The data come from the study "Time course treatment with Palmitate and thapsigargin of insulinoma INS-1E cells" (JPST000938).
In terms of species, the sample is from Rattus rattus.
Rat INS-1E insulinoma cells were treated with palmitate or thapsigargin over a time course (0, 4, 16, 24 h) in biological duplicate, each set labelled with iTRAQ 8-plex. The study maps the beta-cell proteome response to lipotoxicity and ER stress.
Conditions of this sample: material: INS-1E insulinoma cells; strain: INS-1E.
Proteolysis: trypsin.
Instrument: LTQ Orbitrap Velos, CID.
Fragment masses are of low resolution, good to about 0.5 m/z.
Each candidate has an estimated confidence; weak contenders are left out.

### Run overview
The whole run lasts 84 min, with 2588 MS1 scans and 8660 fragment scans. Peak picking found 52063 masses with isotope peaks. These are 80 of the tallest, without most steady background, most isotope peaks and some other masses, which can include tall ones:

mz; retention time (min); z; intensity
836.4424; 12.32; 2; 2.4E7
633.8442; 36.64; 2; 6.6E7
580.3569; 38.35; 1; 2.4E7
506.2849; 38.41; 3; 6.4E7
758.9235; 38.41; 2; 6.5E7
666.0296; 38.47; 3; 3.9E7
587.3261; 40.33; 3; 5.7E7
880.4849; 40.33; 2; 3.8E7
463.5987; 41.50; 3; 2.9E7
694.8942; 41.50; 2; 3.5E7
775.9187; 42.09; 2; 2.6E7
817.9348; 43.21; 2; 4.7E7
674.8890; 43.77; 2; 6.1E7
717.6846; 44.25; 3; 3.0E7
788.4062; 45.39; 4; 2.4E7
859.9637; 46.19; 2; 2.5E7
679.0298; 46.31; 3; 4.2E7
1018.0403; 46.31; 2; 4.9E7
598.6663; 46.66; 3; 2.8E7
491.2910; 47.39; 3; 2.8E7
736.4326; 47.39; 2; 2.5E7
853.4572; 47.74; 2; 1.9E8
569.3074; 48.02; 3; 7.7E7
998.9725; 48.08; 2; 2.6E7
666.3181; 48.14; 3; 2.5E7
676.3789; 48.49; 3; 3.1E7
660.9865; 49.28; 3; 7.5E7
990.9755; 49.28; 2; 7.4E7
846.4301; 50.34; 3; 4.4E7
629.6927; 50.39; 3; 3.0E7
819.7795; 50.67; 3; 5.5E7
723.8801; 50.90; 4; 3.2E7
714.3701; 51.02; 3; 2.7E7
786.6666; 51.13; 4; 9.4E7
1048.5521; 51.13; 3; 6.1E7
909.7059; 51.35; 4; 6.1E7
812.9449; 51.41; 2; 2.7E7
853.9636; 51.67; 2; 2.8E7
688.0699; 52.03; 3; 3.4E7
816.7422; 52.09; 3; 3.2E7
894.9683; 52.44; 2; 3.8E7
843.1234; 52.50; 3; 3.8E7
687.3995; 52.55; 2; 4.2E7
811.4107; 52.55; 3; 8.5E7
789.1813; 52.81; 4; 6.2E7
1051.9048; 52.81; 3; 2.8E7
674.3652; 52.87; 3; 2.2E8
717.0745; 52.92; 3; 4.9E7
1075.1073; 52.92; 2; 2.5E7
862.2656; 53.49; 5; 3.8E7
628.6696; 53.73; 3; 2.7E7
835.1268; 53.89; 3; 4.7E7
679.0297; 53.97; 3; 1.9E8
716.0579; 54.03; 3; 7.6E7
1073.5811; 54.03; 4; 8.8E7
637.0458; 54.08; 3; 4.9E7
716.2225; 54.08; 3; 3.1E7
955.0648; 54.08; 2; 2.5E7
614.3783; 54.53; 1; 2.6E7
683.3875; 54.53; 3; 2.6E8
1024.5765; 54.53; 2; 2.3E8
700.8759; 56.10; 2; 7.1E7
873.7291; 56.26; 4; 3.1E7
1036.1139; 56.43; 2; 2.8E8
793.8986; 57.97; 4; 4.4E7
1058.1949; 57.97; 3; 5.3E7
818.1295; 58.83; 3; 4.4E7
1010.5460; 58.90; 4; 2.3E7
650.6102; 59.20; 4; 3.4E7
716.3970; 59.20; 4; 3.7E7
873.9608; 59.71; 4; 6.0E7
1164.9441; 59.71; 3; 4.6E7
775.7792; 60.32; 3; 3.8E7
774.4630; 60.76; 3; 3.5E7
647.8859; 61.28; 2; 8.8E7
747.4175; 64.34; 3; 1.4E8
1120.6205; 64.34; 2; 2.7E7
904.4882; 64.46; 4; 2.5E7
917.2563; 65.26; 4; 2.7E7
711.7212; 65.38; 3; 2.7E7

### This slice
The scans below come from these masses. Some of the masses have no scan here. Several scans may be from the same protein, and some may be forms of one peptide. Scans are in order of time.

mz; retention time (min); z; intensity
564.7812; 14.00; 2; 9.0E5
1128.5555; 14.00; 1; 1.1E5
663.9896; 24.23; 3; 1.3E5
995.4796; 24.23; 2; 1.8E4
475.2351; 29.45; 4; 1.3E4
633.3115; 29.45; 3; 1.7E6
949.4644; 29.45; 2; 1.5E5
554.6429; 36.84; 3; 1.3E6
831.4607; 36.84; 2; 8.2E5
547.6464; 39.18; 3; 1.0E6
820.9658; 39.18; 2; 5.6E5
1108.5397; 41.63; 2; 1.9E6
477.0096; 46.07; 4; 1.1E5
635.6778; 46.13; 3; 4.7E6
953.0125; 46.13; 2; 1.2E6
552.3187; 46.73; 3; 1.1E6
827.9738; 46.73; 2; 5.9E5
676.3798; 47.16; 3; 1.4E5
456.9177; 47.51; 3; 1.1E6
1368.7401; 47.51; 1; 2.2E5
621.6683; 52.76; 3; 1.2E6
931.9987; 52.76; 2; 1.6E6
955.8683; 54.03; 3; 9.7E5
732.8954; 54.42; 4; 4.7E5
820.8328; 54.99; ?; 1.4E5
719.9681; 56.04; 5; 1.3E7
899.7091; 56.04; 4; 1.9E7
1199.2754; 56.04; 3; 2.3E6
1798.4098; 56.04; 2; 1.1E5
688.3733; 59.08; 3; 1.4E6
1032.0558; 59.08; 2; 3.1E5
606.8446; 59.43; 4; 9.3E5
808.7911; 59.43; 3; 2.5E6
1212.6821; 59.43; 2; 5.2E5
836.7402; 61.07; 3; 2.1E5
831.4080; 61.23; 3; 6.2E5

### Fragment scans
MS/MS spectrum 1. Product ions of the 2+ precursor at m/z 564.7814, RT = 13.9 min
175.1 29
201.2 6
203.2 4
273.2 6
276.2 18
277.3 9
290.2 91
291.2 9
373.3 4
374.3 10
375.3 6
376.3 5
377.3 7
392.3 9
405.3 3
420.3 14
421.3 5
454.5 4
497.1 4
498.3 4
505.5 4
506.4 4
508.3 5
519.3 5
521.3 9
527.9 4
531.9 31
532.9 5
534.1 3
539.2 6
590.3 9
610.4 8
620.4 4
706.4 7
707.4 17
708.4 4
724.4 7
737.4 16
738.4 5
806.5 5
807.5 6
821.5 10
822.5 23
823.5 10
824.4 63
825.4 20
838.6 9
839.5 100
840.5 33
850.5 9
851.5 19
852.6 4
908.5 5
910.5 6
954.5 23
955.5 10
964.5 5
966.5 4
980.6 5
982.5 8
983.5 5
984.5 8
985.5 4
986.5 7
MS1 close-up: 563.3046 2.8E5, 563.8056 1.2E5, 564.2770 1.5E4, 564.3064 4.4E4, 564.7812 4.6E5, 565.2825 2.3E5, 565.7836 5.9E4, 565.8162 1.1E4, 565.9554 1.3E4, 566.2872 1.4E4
Top candidate: [+304.2054]-SFANDDR
Reliability: 99%
Interpreted peaks: y1 175.1, y2 290.2, y3 405.3, y4 519.3, y5 590.3, y6 737.4, b1 392.3, b2 539.2, b3 610.4, b4 724.4, b5 839.5, b6 954.5, y2-NH3 273.2, b2-H2O 521.3, b4-H2O 706.4, b4-NH3 707.4, b5-H2O 821.5, b5-NH3 822.5, b4-NH3 13C 708.4, y6 13C 738.4, b5-NH3 13C 823.5, b5 13C 840.5, b6 13C 955.5

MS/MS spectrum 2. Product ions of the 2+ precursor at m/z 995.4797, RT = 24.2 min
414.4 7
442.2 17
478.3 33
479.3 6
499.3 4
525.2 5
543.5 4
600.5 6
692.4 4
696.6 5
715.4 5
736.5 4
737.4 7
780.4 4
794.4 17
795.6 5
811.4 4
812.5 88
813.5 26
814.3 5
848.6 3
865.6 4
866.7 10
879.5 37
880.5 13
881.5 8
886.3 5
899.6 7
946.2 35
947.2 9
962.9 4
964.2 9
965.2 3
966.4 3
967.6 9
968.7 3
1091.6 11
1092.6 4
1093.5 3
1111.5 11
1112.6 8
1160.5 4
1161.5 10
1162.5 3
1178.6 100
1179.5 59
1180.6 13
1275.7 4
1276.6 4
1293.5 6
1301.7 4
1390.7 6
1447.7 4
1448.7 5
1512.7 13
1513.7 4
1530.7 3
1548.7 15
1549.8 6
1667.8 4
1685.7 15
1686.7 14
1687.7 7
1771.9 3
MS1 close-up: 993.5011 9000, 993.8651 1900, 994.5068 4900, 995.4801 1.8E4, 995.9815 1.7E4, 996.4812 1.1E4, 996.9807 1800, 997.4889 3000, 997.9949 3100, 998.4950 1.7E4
Top candidate: [+304.2054]-HTGPN[+0.9840]SPDTANDGFVR
Reliability: 99%
Interpreted peaks: y4 478.3, y8 879.5, y10 1091.6, y11 1178.6, y12 1293.5, y13 1390.7, y14 1447.7, y15 1548.7, b1 442.2, b2 543.5, b3 600.5, b5 812.5, b6 899.6, b8 1111.5, b12 1512.7, y11-H2O 1160.5, y11-NH3 1161.5, y12-H2O 1275.7, y12-NH3 1276.6, y15-H2O 1530.7, b2-H2O 525.2, b5-H2O 794.4, a1 414.4, y4 13C 479.3, b5-H2O 13C 795.6, b5 13C 813.5, y8 13C 880.5, y10 13C 1092.6, b8 13C 1112.6, y11-NH3 13C 1162.5, y11 13C 1179.5, y14 13C 1448.7, b12 13C 1513.7, y15 13C 1549.8

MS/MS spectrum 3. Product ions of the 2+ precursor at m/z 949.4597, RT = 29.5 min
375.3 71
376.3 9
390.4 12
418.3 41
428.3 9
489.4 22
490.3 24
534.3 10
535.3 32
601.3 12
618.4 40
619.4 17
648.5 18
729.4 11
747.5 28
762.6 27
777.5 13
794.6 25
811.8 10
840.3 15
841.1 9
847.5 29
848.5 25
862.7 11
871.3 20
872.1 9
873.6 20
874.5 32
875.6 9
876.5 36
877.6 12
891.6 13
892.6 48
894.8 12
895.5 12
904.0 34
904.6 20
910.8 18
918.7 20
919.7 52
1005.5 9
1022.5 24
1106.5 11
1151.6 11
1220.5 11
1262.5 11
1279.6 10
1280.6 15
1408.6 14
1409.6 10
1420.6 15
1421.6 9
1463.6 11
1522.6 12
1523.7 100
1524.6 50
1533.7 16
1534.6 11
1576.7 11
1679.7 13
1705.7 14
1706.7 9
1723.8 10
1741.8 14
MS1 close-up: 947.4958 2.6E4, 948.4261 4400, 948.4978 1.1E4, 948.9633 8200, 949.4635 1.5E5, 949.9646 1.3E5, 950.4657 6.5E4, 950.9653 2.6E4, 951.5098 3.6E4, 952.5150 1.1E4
Top candidate: [+304.2054]-LAEEESC[+57.0215]REDVTR
Reliability: 99%
Interpreted peaks: y3 375.3, y4 490.3, y5 619.4, y8 1022.5, y9 1151.6, y10 1280.6, b1 418.3, b2 489.4, b3 618.4, b4 747.5, b5 876.5, b8 1279.6, b9 1408.6, b10 1523.7, b10^2 762.6, b12 1723.8, y5-H2O 601.3, y8-NH3 1005.5, b4-H2O 729.4, a1 390.4, y3 13C 376.3, b5 13C 877.6, b10 13C 1524.6

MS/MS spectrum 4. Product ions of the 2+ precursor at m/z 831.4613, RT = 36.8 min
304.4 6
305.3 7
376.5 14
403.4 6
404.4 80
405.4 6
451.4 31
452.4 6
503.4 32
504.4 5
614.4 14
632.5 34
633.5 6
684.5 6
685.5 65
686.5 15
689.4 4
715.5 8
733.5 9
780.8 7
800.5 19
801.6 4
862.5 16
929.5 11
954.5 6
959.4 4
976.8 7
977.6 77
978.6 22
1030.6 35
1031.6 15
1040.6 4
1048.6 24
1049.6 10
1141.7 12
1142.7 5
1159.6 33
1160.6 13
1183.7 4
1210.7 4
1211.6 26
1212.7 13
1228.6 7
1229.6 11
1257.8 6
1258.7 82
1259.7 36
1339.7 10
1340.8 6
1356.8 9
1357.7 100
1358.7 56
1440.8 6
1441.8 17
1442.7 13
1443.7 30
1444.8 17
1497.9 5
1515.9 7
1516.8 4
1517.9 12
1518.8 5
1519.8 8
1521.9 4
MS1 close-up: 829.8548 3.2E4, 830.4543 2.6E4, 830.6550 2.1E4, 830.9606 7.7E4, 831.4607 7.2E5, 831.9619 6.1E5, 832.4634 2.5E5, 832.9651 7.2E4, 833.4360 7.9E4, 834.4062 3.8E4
Top candidate: [+304.2054]-VVETEDAYK[+304.2054]
Reliability: 99%
Interpreted peaks: y1 451.4, y3 685.5, y4 800.5, y5 929.5, y6 1030.6, y7 1159.6, y8 1258.7, b1 404.4, b2 503.4, b3 632.5, b4 733.5, b5 862.5, b6 977.6, b7 1048.6, b8 1211.6, y7-H2O 1141.7, b4-H2O 715.5, b6-H2O 959.4, a1 376.5, a8 1183.7, y2 or b3-H2O 614.4, b1 13C 405.4, y1 13C 452.4, b2 13C 504.4, b3 13C 633.5, y3 13C 686.5, y4 13C 801.6, b6 13C 978.6, y6 13C 1031.6, b7 13C 1049.6, y7 13C 1160.6, b8 13C 1212.7, y8 13C 1259.7

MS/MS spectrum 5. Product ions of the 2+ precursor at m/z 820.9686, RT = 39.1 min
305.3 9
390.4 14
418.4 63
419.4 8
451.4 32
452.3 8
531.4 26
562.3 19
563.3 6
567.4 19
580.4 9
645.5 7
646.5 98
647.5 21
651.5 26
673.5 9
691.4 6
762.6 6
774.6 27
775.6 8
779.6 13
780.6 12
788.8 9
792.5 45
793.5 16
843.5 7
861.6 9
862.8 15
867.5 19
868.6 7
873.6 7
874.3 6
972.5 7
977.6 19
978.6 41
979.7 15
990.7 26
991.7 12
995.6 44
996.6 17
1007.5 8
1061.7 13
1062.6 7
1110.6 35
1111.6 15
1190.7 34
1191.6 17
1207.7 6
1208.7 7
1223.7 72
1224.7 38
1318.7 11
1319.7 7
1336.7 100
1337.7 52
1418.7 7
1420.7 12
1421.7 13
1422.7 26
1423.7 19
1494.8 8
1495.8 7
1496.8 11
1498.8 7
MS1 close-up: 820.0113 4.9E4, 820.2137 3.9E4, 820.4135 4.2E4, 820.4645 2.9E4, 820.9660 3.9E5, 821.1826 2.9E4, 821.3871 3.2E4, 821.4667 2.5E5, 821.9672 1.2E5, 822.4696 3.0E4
Top candidate: [+304.2054]-ILDQSEAEK[+304.2054]
Reliability: 99%
Interpreted peaks: y1 451.4, y2 580.4, y3 651.5, y5 867.5, y6 995.6, y7 1110.6, y8 1223.7, b1 418.4, b2 531.4, b3 646.5, b4 774.6, b5 861.6, b6 990.7, b7 1061.7, b8 1190.7, y2-H2O 562.3, y4-H2O 762.6, y6-H2O 977.6, y6-NH3 978.6, b5-H2O 843.5, b6-H2O 972.5, a1 390.4, b1 13C 419.4, y1 13C 452.3, b3 13C 647.5, b4 13C 775.6, y5 13C 868.6, y6-NH3 13C 979.7, b6 13C 991.7, y6 13C 996.6, b7 13C 1062.6, y7 13C 1111.6, b8 13C 1191.6, y8 13C 1224.7

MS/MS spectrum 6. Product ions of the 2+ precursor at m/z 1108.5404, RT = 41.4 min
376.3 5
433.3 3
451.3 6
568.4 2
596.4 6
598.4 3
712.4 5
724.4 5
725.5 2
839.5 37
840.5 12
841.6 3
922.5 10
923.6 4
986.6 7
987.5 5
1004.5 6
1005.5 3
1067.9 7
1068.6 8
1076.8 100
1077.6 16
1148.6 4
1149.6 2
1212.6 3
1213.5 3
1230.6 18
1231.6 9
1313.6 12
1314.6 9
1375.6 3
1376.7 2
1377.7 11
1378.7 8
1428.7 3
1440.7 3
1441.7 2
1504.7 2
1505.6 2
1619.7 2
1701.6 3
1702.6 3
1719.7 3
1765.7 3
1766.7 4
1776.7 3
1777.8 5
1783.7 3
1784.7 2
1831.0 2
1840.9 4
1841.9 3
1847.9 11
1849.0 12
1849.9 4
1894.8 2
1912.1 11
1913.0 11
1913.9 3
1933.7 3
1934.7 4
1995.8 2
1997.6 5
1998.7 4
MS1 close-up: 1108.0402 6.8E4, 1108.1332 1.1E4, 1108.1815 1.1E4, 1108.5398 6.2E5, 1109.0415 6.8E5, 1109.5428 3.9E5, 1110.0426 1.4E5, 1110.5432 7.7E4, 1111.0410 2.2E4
Top candidate: [+304.2054]-AGYQDM[+15.9949]PEYENFK[+304.2054]
Reliability: 99%
Interpreted peaks: y1 451.3, y2 598.4, y3 712.4, y5 1004.5, y7 1230.6, y8 1377.7, y11 1783.7, y12 1840.9, b1 376.3, b3 596.4, b4 724.4, b5 839.5, b8 1212.6, b9 1375.6, b10 1504.7, b12 1765.7, y11-NH3 1766.7, a3 568.4, b4 13C 725.5, b5 13C 840.5, y5 13C 1005.5, y7 13C 1231.6, b9 13C 1376.7, y8 13C 1378.7, b10 13C 1505.6, y11 13C 1784.7, y12 13C 1841.9

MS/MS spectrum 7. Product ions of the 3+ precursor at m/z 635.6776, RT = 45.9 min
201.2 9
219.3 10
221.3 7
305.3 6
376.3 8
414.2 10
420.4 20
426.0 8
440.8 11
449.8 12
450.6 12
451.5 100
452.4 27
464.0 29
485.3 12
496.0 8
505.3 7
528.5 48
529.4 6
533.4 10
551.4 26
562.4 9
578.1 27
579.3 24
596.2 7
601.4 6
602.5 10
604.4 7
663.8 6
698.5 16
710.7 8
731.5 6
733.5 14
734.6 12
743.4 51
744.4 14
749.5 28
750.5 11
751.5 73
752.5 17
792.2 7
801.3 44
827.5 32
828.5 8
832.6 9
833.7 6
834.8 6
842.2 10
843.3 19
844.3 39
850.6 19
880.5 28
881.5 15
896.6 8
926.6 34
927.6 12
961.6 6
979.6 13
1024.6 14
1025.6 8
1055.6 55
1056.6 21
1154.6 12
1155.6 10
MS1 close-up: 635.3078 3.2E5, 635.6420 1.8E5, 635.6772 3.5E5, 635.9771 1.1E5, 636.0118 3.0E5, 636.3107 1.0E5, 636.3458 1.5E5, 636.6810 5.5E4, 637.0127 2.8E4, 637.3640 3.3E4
Top candidate: [+304.2054]-FVM[+15.9949]EVEVDGQK[+304.2054]
Reliability: 99%
Interpreted peaks: y1 451.5, y4 751.5, y4^2 376.3, y5 850.6, y5^2 426.0, y6 979.6, y8^2 604.4, b2 551.4, b3 698.5, b4 827.5, b5 926.6, b5^2 464.0, b6 1055.6, b6^2 528.5, b7 1154.6, b7^2 578.1, b9^2 663.8, y2-NH3 562.4, y4-H2O 733.5, y5-H2O 832.6, y6-H2O 961.6, b2-H2O 533.4, y4 13C 752.5, b4 13C 828.5, y5-H2O 13C 833.7, b5 13C 927.6, b6 13C 1056.6, b7 13C 1155.6

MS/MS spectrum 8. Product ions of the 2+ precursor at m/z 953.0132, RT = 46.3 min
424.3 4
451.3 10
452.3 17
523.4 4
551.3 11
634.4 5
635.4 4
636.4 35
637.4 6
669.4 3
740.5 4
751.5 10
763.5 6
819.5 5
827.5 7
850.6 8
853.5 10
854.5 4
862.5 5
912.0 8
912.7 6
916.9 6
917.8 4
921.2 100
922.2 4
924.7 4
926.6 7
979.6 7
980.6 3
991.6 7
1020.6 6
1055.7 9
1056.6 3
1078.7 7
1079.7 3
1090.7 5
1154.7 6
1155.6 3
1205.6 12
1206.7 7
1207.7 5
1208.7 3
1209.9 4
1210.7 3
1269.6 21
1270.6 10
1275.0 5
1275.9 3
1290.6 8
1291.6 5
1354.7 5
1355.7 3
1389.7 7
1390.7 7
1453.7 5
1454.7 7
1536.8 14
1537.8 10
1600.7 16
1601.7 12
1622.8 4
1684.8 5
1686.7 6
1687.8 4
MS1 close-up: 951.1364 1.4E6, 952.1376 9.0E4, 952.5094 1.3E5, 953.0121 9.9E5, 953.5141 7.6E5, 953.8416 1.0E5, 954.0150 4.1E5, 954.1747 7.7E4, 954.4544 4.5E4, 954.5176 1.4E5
Same neutral mass as scan 7, in a different charge state and at about the same time. The peaks in common include that scan's b4, b5, b6, b7, y1, y4, y5 and y6.
Top candidate: [+304.2054]-FVM[+15.9949]EVEVDGQK[+304.2054]
Reliability: 99%
Interpreted peaks: y1 451.3, y3 636.4, y4 751.5, y5 850.6, y6 979.6, y7 1078.7, y9 1354.7, y10 1453.7, b1 452.3, b2 551.3, b4 827.5, b5 926.6, b6 1055.7, b7 1154.7, b8 1269.6, b10 1454.7, a1 424.3, a2 523.4, y3 13C 637.4, y6 13C 980.6, b6 13C 1056.6, y7 13C 1079.7, b7 13C 1155.6, b8 13C 1270.6, y9 13C 1355.7

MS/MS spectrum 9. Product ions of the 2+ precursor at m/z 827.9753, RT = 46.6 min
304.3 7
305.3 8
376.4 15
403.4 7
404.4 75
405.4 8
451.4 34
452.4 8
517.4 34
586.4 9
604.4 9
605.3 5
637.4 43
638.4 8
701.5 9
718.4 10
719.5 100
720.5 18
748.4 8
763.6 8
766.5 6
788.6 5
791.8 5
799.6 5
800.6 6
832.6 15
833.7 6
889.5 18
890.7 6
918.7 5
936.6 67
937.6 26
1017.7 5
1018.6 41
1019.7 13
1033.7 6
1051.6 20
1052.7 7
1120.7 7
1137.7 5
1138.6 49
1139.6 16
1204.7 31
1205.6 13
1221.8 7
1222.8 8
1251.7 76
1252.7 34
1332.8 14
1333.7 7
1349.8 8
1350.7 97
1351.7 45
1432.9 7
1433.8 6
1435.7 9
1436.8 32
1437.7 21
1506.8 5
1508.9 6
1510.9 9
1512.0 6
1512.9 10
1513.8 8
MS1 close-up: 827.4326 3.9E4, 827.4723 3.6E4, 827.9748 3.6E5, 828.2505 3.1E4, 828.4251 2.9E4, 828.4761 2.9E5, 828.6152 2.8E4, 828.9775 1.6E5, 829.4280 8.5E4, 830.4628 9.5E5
Top candidate: [+304.2054]-VLSDLGEGEK[+304.2054]
Reliability: 99%
Interpreted peaks: y1 451.4, y3 637.4, y4 766.5, y6 936.6, y7 1051.6, y8 1138.6, y9 1251.7, b1 404.4, b2 517.4, b3 604.4, b4 719.5, b5 832.6, b6 889.5, b7 1018.6, b9 1204.7, y4-H2O 748.4, y5-H2O^2 403.4, y7-H2O 1033.7, y8-H2O 1120.7, b3-H2O 586.4, b4-H2O 701.5, a1 376.4, b1 13C 405.4, y1 13C 452.4, y3 13C 638.4, b4 13C 720.5, b5 13C 833.7, b6 13C 890.7, y6 13C 937.6, b7 13C 1019.7, y7 13C 1052.7, y8 13C 1139.6, b9 13C 1205.6, y9 13C 1252.7

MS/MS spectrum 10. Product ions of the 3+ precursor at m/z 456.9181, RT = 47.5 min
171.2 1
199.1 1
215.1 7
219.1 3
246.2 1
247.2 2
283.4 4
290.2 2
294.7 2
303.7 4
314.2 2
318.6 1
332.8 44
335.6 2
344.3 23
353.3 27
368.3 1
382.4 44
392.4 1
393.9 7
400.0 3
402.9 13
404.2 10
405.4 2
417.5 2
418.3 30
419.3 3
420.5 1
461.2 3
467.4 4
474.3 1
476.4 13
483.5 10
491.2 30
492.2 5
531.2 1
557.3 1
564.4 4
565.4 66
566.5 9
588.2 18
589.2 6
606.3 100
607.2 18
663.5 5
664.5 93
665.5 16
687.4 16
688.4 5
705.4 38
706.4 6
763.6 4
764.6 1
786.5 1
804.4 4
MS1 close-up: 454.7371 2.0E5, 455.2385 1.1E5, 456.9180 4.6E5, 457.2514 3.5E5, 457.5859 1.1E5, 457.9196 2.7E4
Top candidate: [+304.2054]-IFVVDSNDR
Reliability: 99%
Interpreted peaks: y2 290.2, y3 404.2, y4 491.2, y5 606.3, y5^2 303.7, y6 705.4, y6^2 353.3, y7 804.4, y7^2 402.9, y8^2 476.4, b1 418.3, b2 565.4, b3 664.5, b3^2 332.8, b4 763.6, b4^2 382.4, b6^2 483.5, y5-H2O 588.2, y6-H2O 687.4, y6-H2O^2 344.3, y8-H2O^2 467.4, y3 13C 405.4, b1 13C 419.3, y4 13C 492.2, b2 13C 566.5, y5-H2O 13C 589.2, y5 13C 607.2, b3 13C 665.5, y6-H2O 13C 688.4, y6 13C 706.4, b4 13C 764.6

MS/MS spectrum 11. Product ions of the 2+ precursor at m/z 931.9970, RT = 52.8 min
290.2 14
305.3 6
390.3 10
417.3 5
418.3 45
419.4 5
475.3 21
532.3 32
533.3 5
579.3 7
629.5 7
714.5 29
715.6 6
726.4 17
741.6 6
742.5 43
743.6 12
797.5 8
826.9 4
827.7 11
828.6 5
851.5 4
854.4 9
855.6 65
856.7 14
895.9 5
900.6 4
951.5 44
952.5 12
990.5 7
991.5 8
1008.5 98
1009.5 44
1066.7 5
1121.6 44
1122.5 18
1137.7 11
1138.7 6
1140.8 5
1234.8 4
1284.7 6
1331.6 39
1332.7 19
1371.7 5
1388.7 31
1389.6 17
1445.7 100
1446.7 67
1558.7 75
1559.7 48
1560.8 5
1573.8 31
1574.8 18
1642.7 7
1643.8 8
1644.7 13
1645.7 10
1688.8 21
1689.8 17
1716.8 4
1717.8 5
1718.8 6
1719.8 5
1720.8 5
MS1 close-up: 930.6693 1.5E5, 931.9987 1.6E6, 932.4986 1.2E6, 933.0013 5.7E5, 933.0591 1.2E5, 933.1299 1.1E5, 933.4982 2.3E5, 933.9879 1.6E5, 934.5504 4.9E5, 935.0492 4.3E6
Top candidate: [+304.2054]-LGGPILGPGAFSSDDR
Reliability: 99%
Interpreted peaks: y2 290.2, y5 579.3, y6 726.4, y7 797.5, y8 854.4, y9 951.5, y10 1008.5, y11 1121.6, y12 1234.8, y13 1331.6, y14 1388.7, y15 1445.7, b1 418.3, b2 475.3, b3 532.3, b4 629.5, b5 742.5, b6 855.6, b9 1066.7, b10 1137.7, b11 1284.7, b14 1573.8, b15 1688.8, y10-H2O 990.5, a1 390.3, a5 714.5, a6 827.7, b8-H2O or y10-NH3 991.5, b1 13C 419.4, b3 13C 533.3, b5 13C 743.6, b6 13C 856.7, y9 13C 952.5, y10 13C 1009.5, y11 13C 1122.5, b10 13C 1138.7, y13 13C 1332.7, y14 13C 1389.6, y15 13C 1446.7, b14 13C 1574.8, b15 13C 1689.8

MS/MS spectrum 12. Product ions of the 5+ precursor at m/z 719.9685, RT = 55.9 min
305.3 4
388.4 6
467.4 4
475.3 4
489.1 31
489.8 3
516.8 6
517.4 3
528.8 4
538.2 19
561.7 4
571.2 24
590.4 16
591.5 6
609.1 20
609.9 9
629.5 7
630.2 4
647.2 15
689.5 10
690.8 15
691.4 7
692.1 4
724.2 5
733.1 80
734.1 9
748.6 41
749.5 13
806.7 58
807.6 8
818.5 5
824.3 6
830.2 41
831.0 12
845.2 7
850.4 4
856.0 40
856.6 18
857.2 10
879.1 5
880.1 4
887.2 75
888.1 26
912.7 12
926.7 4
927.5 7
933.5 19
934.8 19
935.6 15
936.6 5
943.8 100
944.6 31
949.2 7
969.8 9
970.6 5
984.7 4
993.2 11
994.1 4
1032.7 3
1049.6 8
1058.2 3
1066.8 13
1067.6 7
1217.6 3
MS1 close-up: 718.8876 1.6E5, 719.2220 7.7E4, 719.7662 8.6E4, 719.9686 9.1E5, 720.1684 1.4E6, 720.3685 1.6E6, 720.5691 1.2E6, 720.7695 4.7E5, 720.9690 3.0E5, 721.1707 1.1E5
Top candidate: [+304.2054]-GLDVEDVK[+304.2054]FVINYDYPNSSEDYIHR
Reliability: 99%
Interpreted peaks: y10 1217.6, y11^2 690.8, y12^2 748.6, y13^2 830.2, y14^2 887.2, y15^2 943.8, y16^2 993.2, y17^2 1066.8, b2 475.3, b3 590.4, b4 689.5, b5 818.5, b6 933.5, b7 1032.7, b8^2 733.1, b9^2 806.7, b10^2 856.0, b11^2 912.7, y4-NH3 571.2, b12^2 or y21^3 969.8, b3 13C 591.5

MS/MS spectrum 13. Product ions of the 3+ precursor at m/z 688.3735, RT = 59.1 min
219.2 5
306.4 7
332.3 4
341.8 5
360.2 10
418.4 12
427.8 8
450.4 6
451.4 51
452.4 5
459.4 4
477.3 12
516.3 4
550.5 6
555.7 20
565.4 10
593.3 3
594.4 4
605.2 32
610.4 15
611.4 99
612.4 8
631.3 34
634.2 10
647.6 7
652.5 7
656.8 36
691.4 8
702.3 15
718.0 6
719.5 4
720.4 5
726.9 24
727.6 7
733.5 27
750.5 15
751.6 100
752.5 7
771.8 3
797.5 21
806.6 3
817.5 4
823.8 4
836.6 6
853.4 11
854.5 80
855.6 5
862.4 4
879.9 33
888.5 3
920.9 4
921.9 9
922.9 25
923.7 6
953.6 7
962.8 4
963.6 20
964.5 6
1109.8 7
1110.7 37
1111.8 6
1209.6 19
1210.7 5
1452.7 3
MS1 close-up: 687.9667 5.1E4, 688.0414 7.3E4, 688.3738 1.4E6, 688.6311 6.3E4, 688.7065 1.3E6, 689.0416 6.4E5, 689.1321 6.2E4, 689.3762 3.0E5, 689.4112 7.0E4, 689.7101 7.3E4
Top candidate: [+304.2054]-LFSVPDFVGDAC[+57.0215]K[+304.2054]
Reliability: 99%
Interpreted peaks: y1 451.4, y2 611.4, y2^2 306.4, y3^2 341.8, y4 797.5, y5 854.5, y5^2 427.8, y6 953.6, y6^2 477.3, y9^2 656.8, b1 418.4, b2 565.4, b3 652.5, b4 751.6, b6 963.6, b7 1110.7, b7^2 555.7, b8 1209.6, b8^2 605.2, b9^2 634.2, b10^2 691.4, b11 1452.7, b11^2 726.9, y2-NH3 594.4, b4-H2O 733.5, b11-H2O^2 718.0, y1 13C 452.4, y2 13C 612.4, b4 13C 752.5, y5 13C 855.6, b6 13C 964.5, b7 13C 1111.8, b8 13C 1210.7

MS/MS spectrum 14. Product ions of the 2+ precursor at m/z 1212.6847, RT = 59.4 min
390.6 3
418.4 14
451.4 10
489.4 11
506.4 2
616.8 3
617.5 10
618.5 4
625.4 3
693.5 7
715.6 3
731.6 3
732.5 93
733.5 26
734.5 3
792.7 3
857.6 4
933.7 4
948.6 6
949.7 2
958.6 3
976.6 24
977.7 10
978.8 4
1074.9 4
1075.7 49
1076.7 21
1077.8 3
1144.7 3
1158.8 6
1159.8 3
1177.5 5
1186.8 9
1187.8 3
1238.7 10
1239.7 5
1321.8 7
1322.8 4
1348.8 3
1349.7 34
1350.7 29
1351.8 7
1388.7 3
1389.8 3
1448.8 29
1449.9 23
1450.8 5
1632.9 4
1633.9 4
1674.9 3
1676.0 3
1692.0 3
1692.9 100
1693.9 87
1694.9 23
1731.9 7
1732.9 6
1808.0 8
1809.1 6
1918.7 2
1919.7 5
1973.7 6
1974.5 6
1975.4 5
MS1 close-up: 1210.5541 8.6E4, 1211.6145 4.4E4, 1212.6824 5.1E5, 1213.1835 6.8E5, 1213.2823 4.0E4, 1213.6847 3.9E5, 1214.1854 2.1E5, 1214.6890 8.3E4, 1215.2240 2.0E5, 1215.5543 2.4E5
Top candidate: [+304.2054]-LAQDPFPLYPGEVLEK[+304.2054]
Reliability: 99%
Interpreted peaks: y1 451.4, y3 693.5, y4 792.7, y7 1075.7, y8 1238.7, y10 1448.8, y12 1692.9, y13 1808.0, b1 418.4, b2 489.4, b3 617.5, b4 732.5, b6 976.6, b8 1186.8, b9 1349.7, b12 1632.9, b13 1731.9, b4-NH3 715.6, b6-H2O 958.6, a6 948.6, a8 1158.8, a9 1321.8, b3 13C 618.5, b4 13C 733.5, b6 13C 977.7, y7 13C 1076.7, b8 13C 1187.8, y8 13C 1239.7, b9 13C 1350.7, y10 13C 1449.9, b12 13C 1633.9, y12 13C 1693.9, b13 13C 1732.9, y13 13C 1809.1

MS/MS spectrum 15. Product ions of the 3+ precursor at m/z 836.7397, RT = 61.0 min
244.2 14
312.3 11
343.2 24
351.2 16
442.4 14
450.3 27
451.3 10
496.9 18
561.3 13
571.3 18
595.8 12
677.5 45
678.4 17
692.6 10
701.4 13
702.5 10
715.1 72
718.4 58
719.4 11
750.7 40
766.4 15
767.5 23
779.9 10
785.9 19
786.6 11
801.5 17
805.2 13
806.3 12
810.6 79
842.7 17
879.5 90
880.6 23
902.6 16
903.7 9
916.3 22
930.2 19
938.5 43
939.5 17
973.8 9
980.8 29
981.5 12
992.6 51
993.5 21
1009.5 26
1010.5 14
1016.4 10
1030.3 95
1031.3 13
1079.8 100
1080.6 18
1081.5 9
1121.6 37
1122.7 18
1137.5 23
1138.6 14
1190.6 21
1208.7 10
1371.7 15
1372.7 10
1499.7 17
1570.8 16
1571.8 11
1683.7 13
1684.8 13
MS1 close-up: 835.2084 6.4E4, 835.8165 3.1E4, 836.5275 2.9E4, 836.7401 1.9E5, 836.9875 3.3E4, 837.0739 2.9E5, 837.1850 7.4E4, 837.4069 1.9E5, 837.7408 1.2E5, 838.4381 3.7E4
Top candidate: [+304.2054]-ENM[+15.9949]AIIESYGAALM[+31.9898]EVVC[+57.0215]R
Reliability: 85%
Interpreted peaks: y7 938.5, y8 1009.5, y9 1080.6, y10 1137.5, b4 766.4, b5 879.5, b6 992.6, b7 1121.6, b8 1208.7, b9 1371.7, b10^2 715.1, b11^2 750.7, b12 1570.8, b12^2 785.9, b13^2 842.7, b8-H2O 1190.6, b9-H2O^2 677.5, b11 or y13-NH3 1499.7, b5 13C 880.6, y7 13C 939.5, b6 13C 993.5, y8 13C 1010.5, y9 13C 1081.5, b7 13C 1122.7, y10 13C 1138.6, b9 13C 1372.7, b12 13C 1571.8

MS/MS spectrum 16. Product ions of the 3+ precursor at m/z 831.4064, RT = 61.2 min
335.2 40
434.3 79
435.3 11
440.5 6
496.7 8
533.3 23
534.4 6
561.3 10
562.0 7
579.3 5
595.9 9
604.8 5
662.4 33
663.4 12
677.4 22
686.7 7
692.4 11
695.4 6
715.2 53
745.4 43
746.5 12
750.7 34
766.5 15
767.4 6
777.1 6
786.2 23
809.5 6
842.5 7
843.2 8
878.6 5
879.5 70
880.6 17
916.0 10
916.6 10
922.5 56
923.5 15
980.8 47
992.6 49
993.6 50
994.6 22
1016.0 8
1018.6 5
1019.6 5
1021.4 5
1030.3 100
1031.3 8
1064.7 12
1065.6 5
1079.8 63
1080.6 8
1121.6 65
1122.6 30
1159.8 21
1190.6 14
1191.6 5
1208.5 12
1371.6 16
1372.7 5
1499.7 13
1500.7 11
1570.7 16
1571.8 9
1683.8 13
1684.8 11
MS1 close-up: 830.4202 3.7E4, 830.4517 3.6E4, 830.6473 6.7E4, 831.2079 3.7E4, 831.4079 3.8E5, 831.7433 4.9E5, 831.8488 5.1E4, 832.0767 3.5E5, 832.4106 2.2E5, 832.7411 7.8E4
Against scan 15, this peptide measures about 16.00 Da lighter. Recurring here: that scan's b4, b5, b6, b10^2, b11^2, b12, b12^2 and b13^2. Moved by the same mass: that scan's y7 to 922.5, y8 to 993.6, y9 to 1064.7.
Top candidate: [+304.2054]-ENM[+15.9949]AIIESYGAALM[+15.9949]EVVC[+57.0215]R
Reliability: 99%
Interpreted peaks: y2 335.2, y4 533.3, y5 662.4, y6 809.5, y7 922.5, y8 993.6, y9 1064.7, y10^2 561.3, b3 695.4, b4 766.5, b5 879.5, b6 992.6, b10^2 715.2, b11 1499.7, b11^2 750.7, b12 1570.7, b12^2 786.2, b13 1683.8, b13^2 842.5, b14^2 916.0, b15^2 980.8, b17^2 1079.8, b18^2 1159.8, b8-H2O 1190.6, b12-H2O^2 777.1, y3 or b1 434.3, b16^2 or y18^2 1030.3, y10 or b7 1121.6, y12 or b9 1371.6, y4 13C 534.4, y5 13C 663.4, b4 13C 767.4, b5 13C 880.6, y7 13C 923.5, y8 13C 994.6, y9 13C 1065.6, b12 13C 1571.8, b13 13C 1684.8

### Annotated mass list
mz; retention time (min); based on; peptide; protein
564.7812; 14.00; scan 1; [+304.2054]-SFANDDR; Strbp
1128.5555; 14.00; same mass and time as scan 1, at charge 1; [+304.2054]-SFANDDR; Strbp
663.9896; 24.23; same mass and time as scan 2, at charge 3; [+304.2054]-HTGPN[+0.9840]SPDTANDGFVR; Hnrnph1 (or a close relative)
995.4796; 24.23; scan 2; [+304.2054]-HTGPN[+0.9840]SPDTANDGFVR; Hnrnph1 (or a close relative)
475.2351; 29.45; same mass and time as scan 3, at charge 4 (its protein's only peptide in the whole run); [+304.2054]-LAEEESC[+57.0215]REDVTR; Glg1 (rests on one peptide)
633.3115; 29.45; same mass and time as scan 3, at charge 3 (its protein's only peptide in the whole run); [+304.2054]-LAEEESC[+57.0215]REDVTR; Glg1 (rests on one peptide)
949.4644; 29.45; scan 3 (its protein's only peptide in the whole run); [+304.2054]-LAEEESC[+57.0215]REDVTR; Glg1 (rests on one peptide)
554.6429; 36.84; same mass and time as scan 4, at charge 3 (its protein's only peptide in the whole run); [+304.2054]-VVETEDAYK[+304.2054]; Rab35 (rests on one peptide)
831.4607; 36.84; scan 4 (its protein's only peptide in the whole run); [+304.2054]-VVETEDAYK[+304.2054]; Rab35 (rests on one peptide)
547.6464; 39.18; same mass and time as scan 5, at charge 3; [+304.2054]-ILDQSEAEK[+304.2054]; Mvp
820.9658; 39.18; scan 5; [+304.2054]-ILDQSEAEK[+304.2054]; Mvp
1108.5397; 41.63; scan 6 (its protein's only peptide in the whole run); [+304.2054]-AGYQDM[+15.9949]PEYENFK[+304.2054]; Sec23b (rests on one peptide)
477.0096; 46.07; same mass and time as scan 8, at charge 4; [+304.2054]-FVM[+15.9949]EVEVDGQK[+304.2054]; Strbp (or a close relative)
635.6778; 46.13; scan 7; [+304.2054]-FVM[+15.9949]EVEVDGQK[+304.2054]; Strbp (or a close relative)
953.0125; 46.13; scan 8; [+304.2054]-FVM[+15.9949]EVEVDGQK[+304.2054]; Strbp (or a close relative)
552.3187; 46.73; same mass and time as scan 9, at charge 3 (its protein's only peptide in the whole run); [+304.2054]-VLSDLGEGEK[+304.2054]; Pls1 (rests on one peptide)
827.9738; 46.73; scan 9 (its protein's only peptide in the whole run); [+304.2054]-VLSDLGEGEK[+304.2054]; Pls1 (rests on one peptide)
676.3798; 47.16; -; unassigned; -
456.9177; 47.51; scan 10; [+304.2054]-IFVVDSNDR; Arf1 (or a close relative)
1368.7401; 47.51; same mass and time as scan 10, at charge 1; [+304.2054]-IFVVDSNDR; Arf1 (or a close relative)
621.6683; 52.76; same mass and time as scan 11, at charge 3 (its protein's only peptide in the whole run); [+304.2054]-LGGPILGPGAFSSDDR; Kmt2d (rests on one peptide)
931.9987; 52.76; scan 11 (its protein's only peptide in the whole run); [+304.2054]-LGGPILGPGAFSSDDR; Kmt2d (rests on one peptide)
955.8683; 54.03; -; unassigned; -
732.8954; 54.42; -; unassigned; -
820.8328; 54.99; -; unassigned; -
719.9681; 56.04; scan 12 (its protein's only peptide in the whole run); [+304.2054]-GLDVEDVK[+304.2054]FVINYDYPNSSEDYIHR; Ddx5 (rests on one peptide)
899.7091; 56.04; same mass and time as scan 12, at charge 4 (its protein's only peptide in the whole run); [+304.2054]-GLDVEDVK[+304.2054]FVINYDYPNSSEDYIHR; Ddx5 (rests on one peptide)
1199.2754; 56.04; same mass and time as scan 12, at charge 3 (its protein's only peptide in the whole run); [+304.2054]-GLDVEDVK[+304.2054]FVINYDYPNSSEDYIHR; Ddx5 (rests on one peptide)
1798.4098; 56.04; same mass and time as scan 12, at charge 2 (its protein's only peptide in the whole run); [+304.2054]-GLDVEDVK[+304.2054]FVINYDYPNSSEDYIHR; Ddx5 (rests on one peptide)
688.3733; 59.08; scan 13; [+304.2054]-LFSVPDFVGDAC[+57.0215]K[+304.2054]; Mvp
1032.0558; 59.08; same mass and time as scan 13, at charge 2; [+304.2054]-LFSVPDFVGDAC[+57.0215]K[+304.2054]; Mvp
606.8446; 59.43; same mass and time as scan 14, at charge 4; [+304.2054]-LAQDPFPLYPGEVLEK[+304.2054]; Mvp
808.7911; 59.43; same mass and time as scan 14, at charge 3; [+304.2054]-LAQDPFPLYPGEVLEK[+304.2054]; Mvp
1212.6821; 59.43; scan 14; [+304.2054]-LAQDPFPLYPGEVLEK[+304.2054]; Mvp
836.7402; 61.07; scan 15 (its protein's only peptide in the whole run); [+304.2054]-ENM[+15.9949]AIIESYGAALM[+31.9898]EVVC[+57.0215]R; Nup205 (rests on one peptide)
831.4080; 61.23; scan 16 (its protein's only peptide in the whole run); [+304.2054]-ENM[+15.9949]AIIESYGAALM[+15.9949]EVVC[+57.0215]R; Nup205 (rests on one peptide)

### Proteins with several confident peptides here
- Scans 1, 7 and 8: 2 peptides of Spermatid perinuclear RNA-binding protein (Strbp, Q9JKU6, Rattus norvegicus). These scans cover residues 6-12 and 542-552 of its 671 residues. 1 of the peptides could also come from a close relative.
- Scans 5, 13 and 14: 3 peptides of Major vault protein (Mvp, Q62667, Rattus norvegicus). These scans cover residues 92-107, 561-573 and 693-701 of its 861 residues.